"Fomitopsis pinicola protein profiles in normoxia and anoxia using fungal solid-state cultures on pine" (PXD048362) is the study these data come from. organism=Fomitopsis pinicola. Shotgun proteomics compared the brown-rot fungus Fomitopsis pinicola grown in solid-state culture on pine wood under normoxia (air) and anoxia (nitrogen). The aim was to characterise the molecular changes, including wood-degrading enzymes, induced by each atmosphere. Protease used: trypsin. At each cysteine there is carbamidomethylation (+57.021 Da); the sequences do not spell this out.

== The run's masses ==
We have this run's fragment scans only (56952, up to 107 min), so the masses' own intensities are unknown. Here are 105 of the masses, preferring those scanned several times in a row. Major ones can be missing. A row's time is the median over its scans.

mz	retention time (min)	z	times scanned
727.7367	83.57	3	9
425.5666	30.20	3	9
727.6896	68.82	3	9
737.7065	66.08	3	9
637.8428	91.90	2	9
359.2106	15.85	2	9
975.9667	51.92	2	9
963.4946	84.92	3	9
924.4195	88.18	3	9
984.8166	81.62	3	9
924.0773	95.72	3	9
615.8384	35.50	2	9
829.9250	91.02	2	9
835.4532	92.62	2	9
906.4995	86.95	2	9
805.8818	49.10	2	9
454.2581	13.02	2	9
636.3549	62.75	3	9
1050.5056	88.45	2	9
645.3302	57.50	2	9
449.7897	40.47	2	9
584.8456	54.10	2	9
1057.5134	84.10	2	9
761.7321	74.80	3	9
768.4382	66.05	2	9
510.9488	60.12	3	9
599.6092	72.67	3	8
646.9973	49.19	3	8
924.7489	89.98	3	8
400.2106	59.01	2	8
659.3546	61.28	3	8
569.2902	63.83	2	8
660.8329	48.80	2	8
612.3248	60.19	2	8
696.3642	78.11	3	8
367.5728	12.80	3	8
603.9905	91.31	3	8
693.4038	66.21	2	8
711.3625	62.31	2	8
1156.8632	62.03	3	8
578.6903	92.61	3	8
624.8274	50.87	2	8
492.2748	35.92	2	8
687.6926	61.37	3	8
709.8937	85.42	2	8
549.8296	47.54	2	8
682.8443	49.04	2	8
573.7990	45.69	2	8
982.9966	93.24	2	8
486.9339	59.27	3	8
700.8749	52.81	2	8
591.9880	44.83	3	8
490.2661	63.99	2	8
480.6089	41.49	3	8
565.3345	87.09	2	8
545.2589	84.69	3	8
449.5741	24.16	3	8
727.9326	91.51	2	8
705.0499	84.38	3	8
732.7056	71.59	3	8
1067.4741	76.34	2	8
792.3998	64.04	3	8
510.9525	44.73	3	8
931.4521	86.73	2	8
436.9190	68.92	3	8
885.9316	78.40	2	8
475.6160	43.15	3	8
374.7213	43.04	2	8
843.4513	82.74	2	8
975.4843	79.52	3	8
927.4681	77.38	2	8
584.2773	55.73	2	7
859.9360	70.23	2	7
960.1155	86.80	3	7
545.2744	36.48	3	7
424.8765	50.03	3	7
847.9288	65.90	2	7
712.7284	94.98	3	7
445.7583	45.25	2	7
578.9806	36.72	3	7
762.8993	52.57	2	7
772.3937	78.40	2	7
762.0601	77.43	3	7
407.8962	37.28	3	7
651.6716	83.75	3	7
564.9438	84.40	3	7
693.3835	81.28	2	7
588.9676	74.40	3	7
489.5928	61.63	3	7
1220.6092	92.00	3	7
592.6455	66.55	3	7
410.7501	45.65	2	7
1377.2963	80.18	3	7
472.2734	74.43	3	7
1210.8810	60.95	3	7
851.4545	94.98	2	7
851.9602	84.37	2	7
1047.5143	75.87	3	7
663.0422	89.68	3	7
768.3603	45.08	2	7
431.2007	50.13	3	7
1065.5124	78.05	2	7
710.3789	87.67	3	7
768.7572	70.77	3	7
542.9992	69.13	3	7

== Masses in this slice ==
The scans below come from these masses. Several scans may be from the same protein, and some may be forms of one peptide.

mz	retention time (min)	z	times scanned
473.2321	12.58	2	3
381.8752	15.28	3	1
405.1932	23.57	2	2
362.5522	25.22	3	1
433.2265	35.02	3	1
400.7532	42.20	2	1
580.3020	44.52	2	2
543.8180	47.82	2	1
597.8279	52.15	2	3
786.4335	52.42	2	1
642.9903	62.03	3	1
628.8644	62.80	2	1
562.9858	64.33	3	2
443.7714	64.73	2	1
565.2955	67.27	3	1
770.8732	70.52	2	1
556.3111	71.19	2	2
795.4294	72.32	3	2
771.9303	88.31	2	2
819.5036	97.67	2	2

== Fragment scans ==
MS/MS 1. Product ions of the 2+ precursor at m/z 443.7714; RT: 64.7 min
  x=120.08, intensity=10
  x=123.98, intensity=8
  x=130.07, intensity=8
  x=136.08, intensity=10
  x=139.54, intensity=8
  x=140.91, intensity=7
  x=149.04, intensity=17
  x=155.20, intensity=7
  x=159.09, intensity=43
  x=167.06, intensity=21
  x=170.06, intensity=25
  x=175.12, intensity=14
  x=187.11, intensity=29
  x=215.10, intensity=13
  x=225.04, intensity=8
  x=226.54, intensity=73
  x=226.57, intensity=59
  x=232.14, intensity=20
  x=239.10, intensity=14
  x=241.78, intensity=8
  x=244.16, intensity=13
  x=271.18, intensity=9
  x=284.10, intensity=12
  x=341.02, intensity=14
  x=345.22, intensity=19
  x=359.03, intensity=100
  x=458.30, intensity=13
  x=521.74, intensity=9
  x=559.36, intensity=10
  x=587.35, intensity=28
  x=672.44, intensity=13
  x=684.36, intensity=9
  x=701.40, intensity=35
Peak labels: 175.12 -> y1 +R, 559.36 -> y5, 672.44 -> y6 +L, 215.10 -> b2 +DV, 271.18 -> y2-NH3, 187.11 -> a2
Top candidate: DVLATVLR 0.90

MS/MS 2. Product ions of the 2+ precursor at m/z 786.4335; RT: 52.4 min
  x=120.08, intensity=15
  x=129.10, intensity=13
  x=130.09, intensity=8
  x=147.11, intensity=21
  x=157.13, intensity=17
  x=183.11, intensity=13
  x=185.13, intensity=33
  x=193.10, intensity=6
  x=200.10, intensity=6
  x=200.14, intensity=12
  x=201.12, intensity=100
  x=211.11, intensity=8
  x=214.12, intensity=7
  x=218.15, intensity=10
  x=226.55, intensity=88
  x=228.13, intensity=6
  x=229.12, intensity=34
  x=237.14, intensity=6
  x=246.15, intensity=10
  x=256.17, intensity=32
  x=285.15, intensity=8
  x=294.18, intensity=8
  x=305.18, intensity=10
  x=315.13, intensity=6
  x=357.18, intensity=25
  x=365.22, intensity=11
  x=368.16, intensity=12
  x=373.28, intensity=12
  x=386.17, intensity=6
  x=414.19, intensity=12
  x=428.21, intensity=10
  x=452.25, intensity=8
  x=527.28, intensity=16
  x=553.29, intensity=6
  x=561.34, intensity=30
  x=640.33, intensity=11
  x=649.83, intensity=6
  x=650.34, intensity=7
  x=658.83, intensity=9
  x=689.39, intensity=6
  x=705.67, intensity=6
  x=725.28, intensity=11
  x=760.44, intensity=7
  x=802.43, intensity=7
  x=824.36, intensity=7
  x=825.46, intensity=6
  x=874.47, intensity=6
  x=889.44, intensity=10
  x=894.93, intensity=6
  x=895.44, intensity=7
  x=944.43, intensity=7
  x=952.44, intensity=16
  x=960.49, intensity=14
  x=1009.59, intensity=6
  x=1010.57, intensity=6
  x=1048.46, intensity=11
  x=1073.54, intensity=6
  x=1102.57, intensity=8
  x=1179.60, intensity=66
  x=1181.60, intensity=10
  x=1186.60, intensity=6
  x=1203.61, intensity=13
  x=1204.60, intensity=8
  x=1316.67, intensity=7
Peak labels: 147.11 -> y1 +K, 294.18 -> y2 +F, 365.22 -> y3 +A, 561.34 -> y5 +PV, 689.39 -> y6 +Q, 760.44 -> y7 +A, 874.47 -> y8 +N, 1102.57 -> y10 +NN, 1203.61 -> y11 +T, 185.13 -> b2 +AL, 256.17 -> b3 +A, 129.10 -> y1-H2O, 130.09 -> y1-NH3, 1186.60 -> y11-NH3, 650.34 -> y12-NH3++, 157.13 -> a2, 120.08 -> F immonium
Top candidate: ALAITNNNAQPVAFK 0.99

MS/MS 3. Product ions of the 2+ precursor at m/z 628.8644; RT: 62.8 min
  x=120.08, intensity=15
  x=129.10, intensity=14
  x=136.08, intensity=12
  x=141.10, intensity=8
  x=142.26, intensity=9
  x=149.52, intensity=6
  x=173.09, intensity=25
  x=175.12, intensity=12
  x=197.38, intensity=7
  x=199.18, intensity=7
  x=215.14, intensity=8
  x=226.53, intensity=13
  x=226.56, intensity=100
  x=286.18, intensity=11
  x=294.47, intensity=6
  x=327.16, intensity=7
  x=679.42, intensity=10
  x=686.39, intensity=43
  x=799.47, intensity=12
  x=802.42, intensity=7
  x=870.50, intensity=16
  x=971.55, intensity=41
Peak labels: 175.12 -> y1 +R, 686.39 -> y6, 799.47 -> y7 +L, 870.50 -> y8 +A, 971.55 -> y9 +T, 173.09 -> b2 +TA, 286.18 -> b3 +I, 215.14 -> internal-IT
Top candidate: TAITALPELTAR 0.99

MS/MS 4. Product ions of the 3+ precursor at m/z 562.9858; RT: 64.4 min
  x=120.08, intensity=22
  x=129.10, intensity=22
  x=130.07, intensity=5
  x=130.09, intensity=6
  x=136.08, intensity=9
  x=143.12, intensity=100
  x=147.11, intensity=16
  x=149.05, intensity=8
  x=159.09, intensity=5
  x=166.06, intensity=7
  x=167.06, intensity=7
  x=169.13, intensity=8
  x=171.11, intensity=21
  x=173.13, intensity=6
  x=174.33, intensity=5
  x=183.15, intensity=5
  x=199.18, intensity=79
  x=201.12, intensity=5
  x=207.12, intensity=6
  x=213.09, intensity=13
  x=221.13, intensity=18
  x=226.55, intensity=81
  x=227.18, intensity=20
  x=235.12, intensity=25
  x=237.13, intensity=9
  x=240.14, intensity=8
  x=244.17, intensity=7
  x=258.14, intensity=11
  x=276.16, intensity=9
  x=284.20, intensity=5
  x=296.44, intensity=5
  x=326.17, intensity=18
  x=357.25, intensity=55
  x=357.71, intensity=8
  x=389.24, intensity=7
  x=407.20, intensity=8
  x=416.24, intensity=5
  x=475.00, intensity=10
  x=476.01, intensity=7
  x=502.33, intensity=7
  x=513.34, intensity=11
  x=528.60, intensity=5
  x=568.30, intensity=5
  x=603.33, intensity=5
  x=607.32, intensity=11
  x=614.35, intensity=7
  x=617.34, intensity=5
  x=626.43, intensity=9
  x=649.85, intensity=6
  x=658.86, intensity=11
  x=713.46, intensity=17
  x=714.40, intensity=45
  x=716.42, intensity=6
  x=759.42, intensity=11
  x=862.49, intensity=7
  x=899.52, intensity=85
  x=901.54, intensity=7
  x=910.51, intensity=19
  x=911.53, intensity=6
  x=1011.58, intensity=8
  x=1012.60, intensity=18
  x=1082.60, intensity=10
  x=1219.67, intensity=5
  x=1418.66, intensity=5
Peak labels: 147.11 -> y1 +K, 276.16 -> y2 +E, 389.24 -> y3 +I, 502.33 -> y4 +I, 617.34 -> y5 +D, 714.40 -> y6 +P, 357.71 -> y6++, 910.51 -> y8 +PV, 1011.58 -> y9 +T, 1082.60 -> y10 +A, 1219.67 -> y11 +H, 658.86 -> y12++ +P, 171.11 -> b2 +GL, 258.14 -> b3 +S, 649.85 -> b13++, 129.10 -> y1-H2O, 130.09 -> y1-NH3, 240.14 -> b3-H2O, 759.42 -> b8-H2O, 143.12 -> a2, 326.17 -> internal-PDI, 407.20 -> internal-PHAT, 568.30 -> internal-PDIIE
Top candidate: GLSLPHATPVPDIIEK 0.99
Another precursor seems to contribute: LLGESLGVPIK/2 at m/z 563.35, with 227.18 -> b2, 284.20 -> b3, 357.25 -> y3, 513.34 -> y5, 899.52 -> y9

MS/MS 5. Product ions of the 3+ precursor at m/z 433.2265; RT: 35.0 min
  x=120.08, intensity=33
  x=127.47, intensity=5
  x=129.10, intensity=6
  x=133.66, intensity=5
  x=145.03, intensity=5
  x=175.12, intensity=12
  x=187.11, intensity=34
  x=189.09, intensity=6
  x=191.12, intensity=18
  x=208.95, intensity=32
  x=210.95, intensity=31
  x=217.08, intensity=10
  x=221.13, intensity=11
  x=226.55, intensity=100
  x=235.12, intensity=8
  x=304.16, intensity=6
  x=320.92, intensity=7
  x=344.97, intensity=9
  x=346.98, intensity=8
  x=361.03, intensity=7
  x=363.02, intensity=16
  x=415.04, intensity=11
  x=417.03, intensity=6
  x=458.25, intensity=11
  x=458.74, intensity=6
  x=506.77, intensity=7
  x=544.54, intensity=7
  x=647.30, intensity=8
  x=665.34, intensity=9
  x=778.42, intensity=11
Peak labels: 175.12 -> y1 +R, 665.34 -> y6, 778.42 -> y7 +L, 458.25 -> y8++ +H, 506.77 -> y9++ +P, 187.11 -> a2, 120.08 -> F immonium
Top candidate: DVAPHLAQSGFR 0.90

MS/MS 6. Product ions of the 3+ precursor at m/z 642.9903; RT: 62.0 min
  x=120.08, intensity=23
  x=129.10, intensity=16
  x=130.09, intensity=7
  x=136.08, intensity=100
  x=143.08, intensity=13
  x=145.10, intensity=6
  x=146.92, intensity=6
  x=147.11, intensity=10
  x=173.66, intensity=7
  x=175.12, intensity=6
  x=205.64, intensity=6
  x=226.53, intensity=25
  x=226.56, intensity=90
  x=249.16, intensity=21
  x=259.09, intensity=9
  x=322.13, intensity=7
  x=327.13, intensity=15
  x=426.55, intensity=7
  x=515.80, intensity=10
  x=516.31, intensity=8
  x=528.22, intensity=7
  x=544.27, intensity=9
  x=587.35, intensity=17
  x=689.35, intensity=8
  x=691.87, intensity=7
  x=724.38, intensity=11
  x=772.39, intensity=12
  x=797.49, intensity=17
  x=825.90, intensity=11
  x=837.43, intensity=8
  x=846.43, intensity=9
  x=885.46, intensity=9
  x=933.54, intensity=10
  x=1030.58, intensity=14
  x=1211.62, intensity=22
Peak labels: 175.12 -> y1 +R, 516.31 -> y4 +ELV, 587.35 -> y5 +A, 797.49 -> y7 +PI, 1211.62 -> y11, 825.90 -> y15++, 249.16 -> a2, 136.08 -> Y immonium
Top candidate: YLTNSHPSDDPIAELVR 0.90

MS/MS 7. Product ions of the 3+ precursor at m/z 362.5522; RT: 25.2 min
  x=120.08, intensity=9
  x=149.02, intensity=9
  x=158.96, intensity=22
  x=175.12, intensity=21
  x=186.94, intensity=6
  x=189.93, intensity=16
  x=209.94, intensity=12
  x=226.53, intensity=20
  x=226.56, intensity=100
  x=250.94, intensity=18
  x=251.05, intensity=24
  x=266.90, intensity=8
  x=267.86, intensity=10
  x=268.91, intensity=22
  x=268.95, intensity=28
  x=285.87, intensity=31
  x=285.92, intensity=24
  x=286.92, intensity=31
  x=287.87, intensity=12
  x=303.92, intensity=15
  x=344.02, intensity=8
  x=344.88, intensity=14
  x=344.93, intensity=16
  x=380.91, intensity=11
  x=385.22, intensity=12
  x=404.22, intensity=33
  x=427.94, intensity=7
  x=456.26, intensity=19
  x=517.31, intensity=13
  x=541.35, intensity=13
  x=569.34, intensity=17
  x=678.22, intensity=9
Peak labels: 175.12 -> y1 +R, 404.22 -> y4 +SAA, 517.31 -> y5 +L, 385.22 -> b3 +IRD, 456.26 -> b4 +A, 569.34 -> b5 +I
Top candidate: IRDAILSAAR 0.99

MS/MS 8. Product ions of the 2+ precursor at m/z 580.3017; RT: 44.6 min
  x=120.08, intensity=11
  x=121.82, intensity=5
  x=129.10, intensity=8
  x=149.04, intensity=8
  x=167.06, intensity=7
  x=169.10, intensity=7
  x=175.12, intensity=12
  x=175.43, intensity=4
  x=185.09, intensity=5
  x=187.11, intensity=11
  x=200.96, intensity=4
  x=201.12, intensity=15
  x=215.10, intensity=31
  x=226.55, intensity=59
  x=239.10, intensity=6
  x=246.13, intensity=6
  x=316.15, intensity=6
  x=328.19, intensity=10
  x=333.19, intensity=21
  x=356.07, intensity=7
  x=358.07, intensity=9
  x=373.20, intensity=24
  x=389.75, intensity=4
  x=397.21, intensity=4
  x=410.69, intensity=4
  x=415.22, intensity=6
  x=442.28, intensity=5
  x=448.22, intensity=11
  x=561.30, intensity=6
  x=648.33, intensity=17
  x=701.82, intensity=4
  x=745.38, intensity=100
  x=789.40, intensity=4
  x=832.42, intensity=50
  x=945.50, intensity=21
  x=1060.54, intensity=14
Peak labels: 175.12 -> y1 +R, 333.19 -> y3 +GT, 448.22 -> y4 +D, 561.30 -> y5 +L, 648.33 -> y6 +S, 745.38 -> y7 +P, 373.20 -> y7++, 832.42 -> y8 +S, 945.50 -> y9 +L, 1060.54 -> y10 +D, 215.10 -> b2 +VD, 328.19 -> b3 +L, 415.22 -> b4 +S, 397.21 -> b4-H2O, 187.11 -> a2, 185.09 -> internal-SP, 201.12 -> internal-LS, 316.15 -> internal-DLS
Top candidate: VDLSPSLDGTR 0.99

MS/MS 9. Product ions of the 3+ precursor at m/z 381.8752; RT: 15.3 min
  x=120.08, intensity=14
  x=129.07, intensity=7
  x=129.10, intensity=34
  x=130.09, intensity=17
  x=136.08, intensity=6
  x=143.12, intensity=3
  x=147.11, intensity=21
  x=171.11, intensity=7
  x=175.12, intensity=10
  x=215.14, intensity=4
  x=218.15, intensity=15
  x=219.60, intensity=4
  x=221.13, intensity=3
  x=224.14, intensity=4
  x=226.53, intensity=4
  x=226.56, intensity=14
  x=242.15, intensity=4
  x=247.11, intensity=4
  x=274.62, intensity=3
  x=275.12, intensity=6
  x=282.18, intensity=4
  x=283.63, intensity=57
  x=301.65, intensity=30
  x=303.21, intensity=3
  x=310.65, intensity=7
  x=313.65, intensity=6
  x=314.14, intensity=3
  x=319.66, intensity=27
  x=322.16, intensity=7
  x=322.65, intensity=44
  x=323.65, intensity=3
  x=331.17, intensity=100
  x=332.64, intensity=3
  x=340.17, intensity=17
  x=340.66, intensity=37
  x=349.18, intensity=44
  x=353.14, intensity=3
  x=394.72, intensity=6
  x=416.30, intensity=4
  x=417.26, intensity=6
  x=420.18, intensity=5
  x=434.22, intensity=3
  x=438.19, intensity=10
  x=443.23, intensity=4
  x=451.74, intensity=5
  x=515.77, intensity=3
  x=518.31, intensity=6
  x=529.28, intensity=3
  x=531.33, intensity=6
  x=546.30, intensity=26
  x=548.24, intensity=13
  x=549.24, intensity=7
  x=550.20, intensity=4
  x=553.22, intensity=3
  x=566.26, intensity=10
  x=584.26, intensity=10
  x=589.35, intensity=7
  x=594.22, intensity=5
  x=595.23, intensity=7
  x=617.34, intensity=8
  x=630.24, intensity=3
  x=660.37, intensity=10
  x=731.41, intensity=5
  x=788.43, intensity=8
Peak labels: 175.12 -> y1 +R, 303.21 -> y2 +K, 416.30 -> y3 +I, 531.33 -> y4 +D, 660.37 -> y5 +E, 731.41 -> y6 +A, 788.43 -> y7 +G, 394.72 -> y7++, 451.74 -> y8++ +N, 515.77 -> y10++ +GA, 171.11 -> b2 +LG, 242.15 -> b3 +A, 224.14 -> b3-H2O, 143.12 -> a2
Top candidate: LGANGAEDIKR 0.90

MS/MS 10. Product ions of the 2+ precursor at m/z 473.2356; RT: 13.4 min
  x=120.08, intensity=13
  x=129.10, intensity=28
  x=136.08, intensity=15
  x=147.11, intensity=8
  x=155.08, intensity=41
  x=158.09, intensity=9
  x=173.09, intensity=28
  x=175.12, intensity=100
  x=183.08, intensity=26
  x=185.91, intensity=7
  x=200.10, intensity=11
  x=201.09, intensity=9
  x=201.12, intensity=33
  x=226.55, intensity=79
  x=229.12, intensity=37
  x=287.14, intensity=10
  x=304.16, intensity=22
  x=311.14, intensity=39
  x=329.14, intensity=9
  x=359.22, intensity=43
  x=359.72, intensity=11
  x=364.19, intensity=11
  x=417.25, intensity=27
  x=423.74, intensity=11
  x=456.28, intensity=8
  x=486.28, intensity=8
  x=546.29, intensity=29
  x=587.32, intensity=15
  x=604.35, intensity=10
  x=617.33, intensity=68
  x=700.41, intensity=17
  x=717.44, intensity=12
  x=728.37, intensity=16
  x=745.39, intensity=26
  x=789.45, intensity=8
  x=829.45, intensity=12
Peak labels: 175.12 -> y1 +R, 304.16 -> y2 +E, 417.25 -> y3 +I, 546.29 -> y4 +E, 617.33 -> y5 +A, 745.39 -> y6 +Q, 201.09 -> b2 +EA, 329.14 -> b3 +Q, 158.09 -> y1-NH3, 287.14 -> y2-NH3, 728.37 -> y6-NH3, 364.19 -> y6-H2O++, 183.08 -> b2-H2O, 311.14 -> b3-H2O, 173.09 -> a2, 200.10 -> internal-AQ
Top candidate: EAQAEIER 0.95

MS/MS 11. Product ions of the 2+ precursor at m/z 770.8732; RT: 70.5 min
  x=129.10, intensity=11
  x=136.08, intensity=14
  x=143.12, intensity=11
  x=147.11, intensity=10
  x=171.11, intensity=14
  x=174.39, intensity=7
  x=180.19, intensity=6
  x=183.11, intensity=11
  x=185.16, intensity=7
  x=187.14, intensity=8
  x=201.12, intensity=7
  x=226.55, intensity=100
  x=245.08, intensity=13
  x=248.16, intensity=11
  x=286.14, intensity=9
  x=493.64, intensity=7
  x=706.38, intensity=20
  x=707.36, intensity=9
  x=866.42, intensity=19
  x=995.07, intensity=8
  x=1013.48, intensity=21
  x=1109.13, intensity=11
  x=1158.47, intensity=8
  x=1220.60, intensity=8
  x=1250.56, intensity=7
Peak labels: 147.11 -> y1 +K, 248.16 -> y2 +T, 866.42 -> y8, 1013.48 -> y9 +F, 171.11 -> b2 +GL, 286.14 -> b3 +D, 129.10 -> y1-H2O, 143.12 -> a2
Top candidate: GLDELFSTEEATTK 0.90

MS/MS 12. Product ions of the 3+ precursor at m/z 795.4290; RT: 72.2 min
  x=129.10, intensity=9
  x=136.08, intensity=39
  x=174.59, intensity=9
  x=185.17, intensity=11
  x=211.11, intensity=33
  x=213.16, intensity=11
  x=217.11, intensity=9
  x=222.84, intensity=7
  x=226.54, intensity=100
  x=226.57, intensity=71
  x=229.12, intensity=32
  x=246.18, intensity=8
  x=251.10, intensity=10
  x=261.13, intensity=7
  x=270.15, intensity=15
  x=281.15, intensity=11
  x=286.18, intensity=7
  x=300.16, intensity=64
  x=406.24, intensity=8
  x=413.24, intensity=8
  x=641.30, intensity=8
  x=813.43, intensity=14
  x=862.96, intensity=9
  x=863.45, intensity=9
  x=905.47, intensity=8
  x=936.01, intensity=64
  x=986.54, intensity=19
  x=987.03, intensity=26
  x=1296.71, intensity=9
Peak labels: 246.18 -> y2 +VK, 1296.71 -> y11, 936.01 -> y16++, 986.54 -> y17++ +T, 229.12 -> b2 +(ac)-SV, 300.16 -> b3 +A, 413.24 -> b4 +L, 129.10 -> y1-H2O, 211.11 -> b2-H2O, 286.18 -> internal-ALT, 136.08 -> Y immonium, 987.03 -> y17++ M+1
Top candidate: (ac)-SVALTPSNYLGFNRPLTQHVK 0.90

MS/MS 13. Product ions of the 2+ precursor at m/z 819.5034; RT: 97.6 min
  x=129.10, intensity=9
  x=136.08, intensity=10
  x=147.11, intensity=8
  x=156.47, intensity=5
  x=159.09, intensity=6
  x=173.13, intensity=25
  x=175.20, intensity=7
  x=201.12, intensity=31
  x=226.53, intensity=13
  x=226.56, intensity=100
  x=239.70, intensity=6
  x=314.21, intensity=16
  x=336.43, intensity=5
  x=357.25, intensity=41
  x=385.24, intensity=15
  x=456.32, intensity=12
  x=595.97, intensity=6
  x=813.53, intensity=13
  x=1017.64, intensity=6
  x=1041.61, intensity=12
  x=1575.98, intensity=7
Peak labels: 147.11 -> y1 +K, 357.25 -> y3 +PL, 456.32 -> y4 +V, 813.53 -> y7 +PFI, 1041.61 -> y9 +NN, 201.12 -> b2 +TV, 314.21 -> b3 +L, 385.24 -> b4 +A, 129.10 -> y1-H2O, 173.13 -> a2
Top candidate: TVLALVNNPFIVPLK 0.99

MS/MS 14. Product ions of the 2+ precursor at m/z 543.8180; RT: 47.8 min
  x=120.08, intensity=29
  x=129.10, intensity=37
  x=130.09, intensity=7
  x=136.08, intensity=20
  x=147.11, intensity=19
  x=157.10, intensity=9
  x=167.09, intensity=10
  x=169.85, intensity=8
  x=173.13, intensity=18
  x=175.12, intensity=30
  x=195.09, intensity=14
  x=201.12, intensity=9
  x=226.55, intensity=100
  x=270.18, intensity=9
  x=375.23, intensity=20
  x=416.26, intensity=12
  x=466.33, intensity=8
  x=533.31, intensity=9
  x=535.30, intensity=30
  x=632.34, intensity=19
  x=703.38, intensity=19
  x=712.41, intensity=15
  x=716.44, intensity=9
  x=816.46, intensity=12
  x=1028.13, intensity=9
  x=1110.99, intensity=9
Peak labels: 175.12 -> y1 +R, 416.26 -> y4 +VAA, 632.34 -> y6 +TD, 703.38 -> y7 +A, 816.46 -> y8 +L, 157.10 -> b2 +GV, 270.18 -> b3 +L, 129.10 -> a2
Top candidate: GVLLATDVAAR selected as M+1 0.90

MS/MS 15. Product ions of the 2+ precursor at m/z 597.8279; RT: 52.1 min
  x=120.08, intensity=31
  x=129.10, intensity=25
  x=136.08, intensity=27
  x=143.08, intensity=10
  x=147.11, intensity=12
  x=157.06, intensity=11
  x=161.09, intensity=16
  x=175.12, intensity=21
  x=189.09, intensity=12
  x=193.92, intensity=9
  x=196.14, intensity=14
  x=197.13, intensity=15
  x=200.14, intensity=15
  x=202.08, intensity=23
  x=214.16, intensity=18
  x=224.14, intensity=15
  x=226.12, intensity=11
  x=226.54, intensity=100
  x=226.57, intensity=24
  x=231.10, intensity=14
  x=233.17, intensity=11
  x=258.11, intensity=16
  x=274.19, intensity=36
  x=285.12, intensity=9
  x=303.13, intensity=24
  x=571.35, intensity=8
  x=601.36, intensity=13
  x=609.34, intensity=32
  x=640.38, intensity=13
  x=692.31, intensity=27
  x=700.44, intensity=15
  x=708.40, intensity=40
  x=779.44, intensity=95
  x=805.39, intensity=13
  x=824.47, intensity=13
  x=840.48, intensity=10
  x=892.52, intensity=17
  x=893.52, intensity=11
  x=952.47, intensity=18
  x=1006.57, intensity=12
Peak labels: 175.12 -> y1 +R, 609.34 -> y5, 708.40 -> y6 +V, 779.44 -> y7 +A, 892.52 -> y8 +I, 1006.57 -> y9 +N, 189.09 -> b2 +TS, 303.13 -> b3 +N, 285.12 -> b3-H2O, 161.09 -> a2, 136.08 -> Y immonium
Top candidate: TSNIAVSAYLR 0.99

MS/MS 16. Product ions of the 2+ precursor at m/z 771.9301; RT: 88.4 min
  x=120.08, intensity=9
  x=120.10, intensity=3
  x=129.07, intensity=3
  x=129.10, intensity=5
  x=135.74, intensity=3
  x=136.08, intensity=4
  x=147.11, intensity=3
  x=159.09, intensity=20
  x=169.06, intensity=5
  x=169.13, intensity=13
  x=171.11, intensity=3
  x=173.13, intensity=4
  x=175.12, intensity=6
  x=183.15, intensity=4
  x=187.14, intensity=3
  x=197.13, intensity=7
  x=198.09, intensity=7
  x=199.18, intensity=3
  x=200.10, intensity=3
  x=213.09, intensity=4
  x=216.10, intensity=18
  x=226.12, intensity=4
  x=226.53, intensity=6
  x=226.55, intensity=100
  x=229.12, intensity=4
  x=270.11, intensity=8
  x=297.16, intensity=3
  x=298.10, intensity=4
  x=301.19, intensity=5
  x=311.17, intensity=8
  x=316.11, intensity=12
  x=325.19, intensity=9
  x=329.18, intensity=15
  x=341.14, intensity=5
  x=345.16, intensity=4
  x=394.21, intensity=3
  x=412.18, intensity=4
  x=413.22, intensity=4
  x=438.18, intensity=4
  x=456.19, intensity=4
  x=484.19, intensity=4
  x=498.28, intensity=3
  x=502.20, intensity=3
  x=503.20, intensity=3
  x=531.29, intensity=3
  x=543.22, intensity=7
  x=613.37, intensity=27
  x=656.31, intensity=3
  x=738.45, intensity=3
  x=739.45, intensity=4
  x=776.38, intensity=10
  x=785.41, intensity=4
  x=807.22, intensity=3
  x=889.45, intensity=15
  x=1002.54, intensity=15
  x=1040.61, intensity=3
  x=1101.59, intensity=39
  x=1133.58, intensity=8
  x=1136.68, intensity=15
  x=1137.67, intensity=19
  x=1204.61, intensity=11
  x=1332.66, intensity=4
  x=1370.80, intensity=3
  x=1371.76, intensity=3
Peak labels: 175.12 -> y1 +R, 613.37 -> y5, 1101.59 -> y9, 216.10 -> b2 +NT, 329.18 -> b3 +L, 198.09 -> b2-H2O, 311.17 -> b3-H2O, 301.19 -> a3, 136.08 -> Y immonium
Top candidate: NTLIPYLDPIVER 0.90
Another precursor seems to contribute: DPGAAMIIAELCQR/2 at m/z 772.88, with 213.09 -> b2, 270.11 -> b3, 341.14 -> b4, 543.22 -> b6, 776.38 -> y6, 889.45 -> y7, 1002.54 -> y8, 1133.58 -> y9, 1204.61 -> y10

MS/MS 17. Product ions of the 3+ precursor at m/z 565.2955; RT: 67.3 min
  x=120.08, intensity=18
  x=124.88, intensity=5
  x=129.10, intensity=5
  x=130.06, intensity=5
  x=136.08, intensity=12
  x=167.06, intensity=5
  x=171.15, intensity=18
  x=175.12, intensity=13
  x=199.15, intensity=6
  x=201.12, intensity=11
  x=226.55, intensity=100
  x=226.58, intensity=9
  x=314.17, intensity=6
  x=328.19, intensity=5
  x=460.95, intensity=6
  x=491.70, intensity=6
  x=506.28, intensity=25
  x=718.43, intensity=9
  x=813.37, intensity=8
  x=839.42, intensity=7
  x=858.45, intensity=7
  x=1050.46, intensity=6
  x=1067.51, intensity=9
Peak labels: 175.12 -> y1 +R, 506.28 -> y4 +PHP, 839.42 -> y7 +FAD, 1067.51 -> y9 +PM, 199.15 -> b2 +VV, 314.17 -> b3 +D, 171.15 -> a2, 328.19 -> internal-VDL, 120.08 -> F immonium
Top candidate: VVDLVTPMFADPHPR 0.90

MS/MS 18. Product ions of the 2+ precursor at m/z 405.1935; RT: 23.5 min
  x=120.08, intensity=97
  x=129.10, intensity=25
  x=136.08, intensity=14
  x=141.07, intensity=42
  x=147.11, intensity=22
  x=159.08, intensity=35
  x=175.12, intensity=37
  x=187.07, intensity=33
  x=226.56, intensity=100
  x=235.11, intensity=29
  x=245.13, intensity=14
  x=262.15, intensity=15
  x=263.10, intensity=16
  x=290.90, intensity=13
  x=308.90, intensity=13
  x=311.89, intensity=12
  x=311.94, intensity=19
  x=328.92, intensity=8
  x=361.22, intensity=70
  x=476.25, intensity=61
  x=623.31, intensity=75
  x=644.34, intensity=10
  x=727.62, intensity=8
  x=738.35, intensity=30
Peak labels: 175.12 -> y1 +R, 262.15 -> y2 +S, 361.22 -> y3 +V, 476.25 -> y4 +D, 623.31 -> y5 +F, 738.35 -> y6 +D, 187.07 -> b2 +AD, 245.13 -> y2-NH3, 159.08 -> a2, 235.11 -> internal-DF-CO, 263.10 -> internal-DF, 120.08 -> F immonium
Top candidate: ADFDVSR 0.99

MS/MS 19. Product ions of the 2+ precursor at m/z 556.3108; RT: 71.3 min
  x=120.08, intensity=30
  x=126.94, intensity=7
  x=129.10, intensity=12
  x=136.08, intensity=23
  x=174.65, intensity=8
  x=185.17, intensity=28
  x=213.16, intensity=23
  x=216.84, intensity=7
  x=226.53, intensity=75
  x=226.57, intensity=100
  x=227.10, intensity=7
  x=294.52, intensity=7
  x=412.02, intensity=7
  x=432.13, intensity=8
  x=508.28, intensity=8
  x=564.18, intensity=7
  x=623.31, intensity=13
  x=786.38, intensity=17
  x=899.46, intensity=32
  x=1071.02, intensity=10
Peak labels: 508.28 -> y4, 623.31 -> y5 +D, 786.38 -> y6 +Y, 899.46 -> y7 +L, 213.16 -> b2 +VL, 185.17 -> a2, 136.08 -> Y immonium
Top candidate: VLLYDLYGR 0.99

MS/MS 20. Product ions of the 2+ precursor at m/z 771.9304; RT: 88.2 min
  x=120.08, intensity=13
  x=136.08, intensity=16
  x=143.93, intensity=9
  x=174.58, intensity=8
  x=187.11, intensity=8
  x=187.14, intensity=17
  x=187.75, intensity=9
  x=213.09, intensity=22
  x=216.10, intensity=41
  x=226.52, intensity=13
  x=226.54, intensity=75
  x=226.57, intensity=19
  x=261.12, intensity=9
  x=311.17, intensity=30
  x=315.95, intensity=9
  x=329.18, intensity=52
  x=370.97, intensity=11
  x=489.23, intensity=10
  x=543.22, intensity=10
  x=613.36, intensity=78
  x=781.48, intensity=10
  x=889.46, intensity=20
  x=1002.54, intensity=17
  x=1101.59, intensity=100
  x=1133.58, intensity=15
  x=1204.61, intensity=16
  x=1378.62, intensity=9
Same precursor as scan 16 and at about the same time. Shared peaks include scan 16's b2, b3, y5 and y9.
Peak labels: 613.36 -> y5, 1101.59 -> y9, 216.10 -> b2 +NT, 329.18 -> b3 +L, 311.17 -> b3-H2O, 261.12 -> internal-PY, 489.23 -> internal-PYLD, 136.08 -> Y immonium
Top candidate: NTLIPYLDPIVER 0.90
Another precursor seems to contribute: DPGAAMIIAELCQR/2 at m/z 772.88, with 213.09 -> b2, 543.22 -> b6, 889.46 -> y7, 1002.54 -> y8, 1133.58 -> y9, 1204.61 -> y10

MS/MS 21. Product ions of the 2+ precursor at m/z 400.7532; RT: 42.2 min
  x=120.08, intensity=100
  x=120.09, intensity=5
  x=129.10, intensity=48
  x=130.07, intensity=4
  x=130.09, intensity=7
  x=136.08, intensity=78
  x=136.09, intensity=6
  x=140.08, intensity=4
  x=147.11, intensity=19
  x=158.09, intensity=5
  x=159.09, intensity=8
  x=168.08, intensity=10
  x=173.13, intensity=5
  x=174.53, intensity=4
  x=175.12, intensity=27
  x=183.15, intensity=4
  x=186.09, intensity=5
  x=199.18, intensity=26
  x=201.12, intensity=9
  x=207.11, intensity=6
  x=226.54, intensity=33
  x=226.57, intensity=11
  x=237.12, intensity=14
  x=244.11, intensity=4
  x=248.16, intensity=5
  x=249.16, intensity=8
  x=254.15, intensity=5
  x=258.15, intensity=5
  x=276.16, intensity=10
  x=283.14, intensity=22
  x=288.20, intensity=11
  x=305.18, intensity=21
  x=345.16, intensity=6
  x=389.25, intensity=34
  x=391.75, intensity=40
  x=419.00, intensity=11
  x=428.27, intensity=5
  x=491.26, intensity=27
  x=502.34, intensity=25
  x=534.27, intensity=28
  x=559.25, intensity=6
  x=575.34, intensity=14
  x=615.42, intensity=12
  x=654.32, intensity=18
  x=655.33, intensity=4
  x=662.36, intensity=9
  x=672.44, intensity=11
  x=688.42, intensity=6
Peak labels: 175.12 -> y1 +R, 288.20 -> y2 +I, 389.25 -> y3 +T, 502.34 -> y4 +L, 615.42 -> y5 +L, 672.44 -> y6 +G, 186.09 -> b2 +QG, 168.08 -> b2-H2O, 158.09 -> a2, 391.75 -> precursor-H2O++
Top candidate: QGLLTIR 0.99

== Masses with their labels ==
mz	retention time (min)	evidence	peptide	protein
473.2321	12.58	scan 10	EAQAEIER	MSP domain-containing protein (S8EIR8)
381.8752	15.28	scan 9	LGANGAEDIKR	non-specific serine/threonine protein kinase (S8FUH0)
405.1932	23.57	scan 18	ADFDVSR	non-specific serine/threonine protein kinase (S8FUH0)
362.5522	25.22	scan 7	IRDAILSAAR	SLY1 protein (S8FTQ7)
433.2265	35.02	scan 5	DVAPHLAQSGFR	AB hydrolase-1 domain-containing protein (S8E782)
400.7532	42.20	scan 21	QGLLTIR	non-specific serine/threonine protein kinase (S8FUH0)
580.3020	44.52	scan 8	VDLSPSLDGTR	non-specific serine/threonine protein kinase (S8FUH0)
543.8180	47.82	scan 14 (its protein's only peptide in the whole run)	GVLLATDVAAR selected as M+1	ATP-dependent RNA helicase (S8EBE3) (rests on one peptide)
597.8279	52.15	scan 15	TSNIAVSAYLR	non-specific serine/threonine protein kinase (S8FUH0)
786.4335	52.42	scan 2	ALAITNNNAQPVAFK	MSP domain-containing protein (S8EIR8)
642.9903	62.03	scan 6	YLTNSHPSDDPIAELVR	AB hydrolase-1 domain-containing protein (S8E782)
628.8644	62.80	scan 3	TAITALPELTAR	SLY1 protein (S8FTQ7)
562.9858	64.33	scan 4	GLSLPHATPVPDIIEK	non-specific serine/threonine protein kinase (S8FUH0)
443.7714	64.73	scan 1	DVLATVLR	SLY1 protein (S8FTQ7)
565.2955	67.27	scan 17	VVDLVTPMFADPHPR	TOG domain-containing protein (S8FB72)
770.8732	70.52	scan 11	GLDELFSTEEATTK	SLY1 protein (S8FTQ7)
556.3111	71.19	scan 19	VLLYDLYGR	AB hydrolase-1 domain-containing protein (S8E782)
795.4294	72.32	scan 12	(ac)-SVALTPSNYLGFNRPLTQHVK	MSP domain-containing protein (S8EIR8)
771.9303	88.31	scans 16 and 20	NTLIPYLDPIVER	TOG domain-containing protein (S8FB72)
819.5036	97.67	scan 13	TVLALVNNPFIVPLK	non-specific serine/threonine protein kinase (S8FUH0)

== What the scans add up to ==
- Scans 1, 3, 7 and 11: 4 peptides of SLY1 protein (FOMPIDRAFT_100248, S8FTQ7, Fomitopsis schrenkii). These scans cover residues 73-80, 265-274, 404-415 and 437-450 of its 704 residues.
- Scans 2, 10 and 12: 3 peptides of MSP domain-containing protein (FOMPIDRAFT_1155708, S8EIR8, Fomitopsis schrenkii). These scans cover residues 2-22, 24-38 and 242-249 of its 335 residues.
- Scans 4, 8, 9, 13, 15, 18 and 21: 7 peptides of non-specific serine/threonine protein kinase (FOMPIDRAFT_1021646, S8FUH0, Fomitopsis schrenkii). These scans cover residues 46-52, 58-73, 127-144, 164-174, 259-273 and 450-460 of its 545 residues.
- Scans 5, 6 and 19: 3 peptides of AB hydrolase-1 domain-containing protein (FOMPIDRAFT_1036614, S8E782, Fomitopsis schrenkii). These scans cover residues 100-120 and 219-235 of its 339 residues.
- Scans 16, 17 and 20: 2 peptides of TOG domain-containing protein (FOMPIDRAFT_1025633, S8FB72, Fomitopsis schrenkii). These scans cover residues 447-461 and 522-534 of its 919 residues.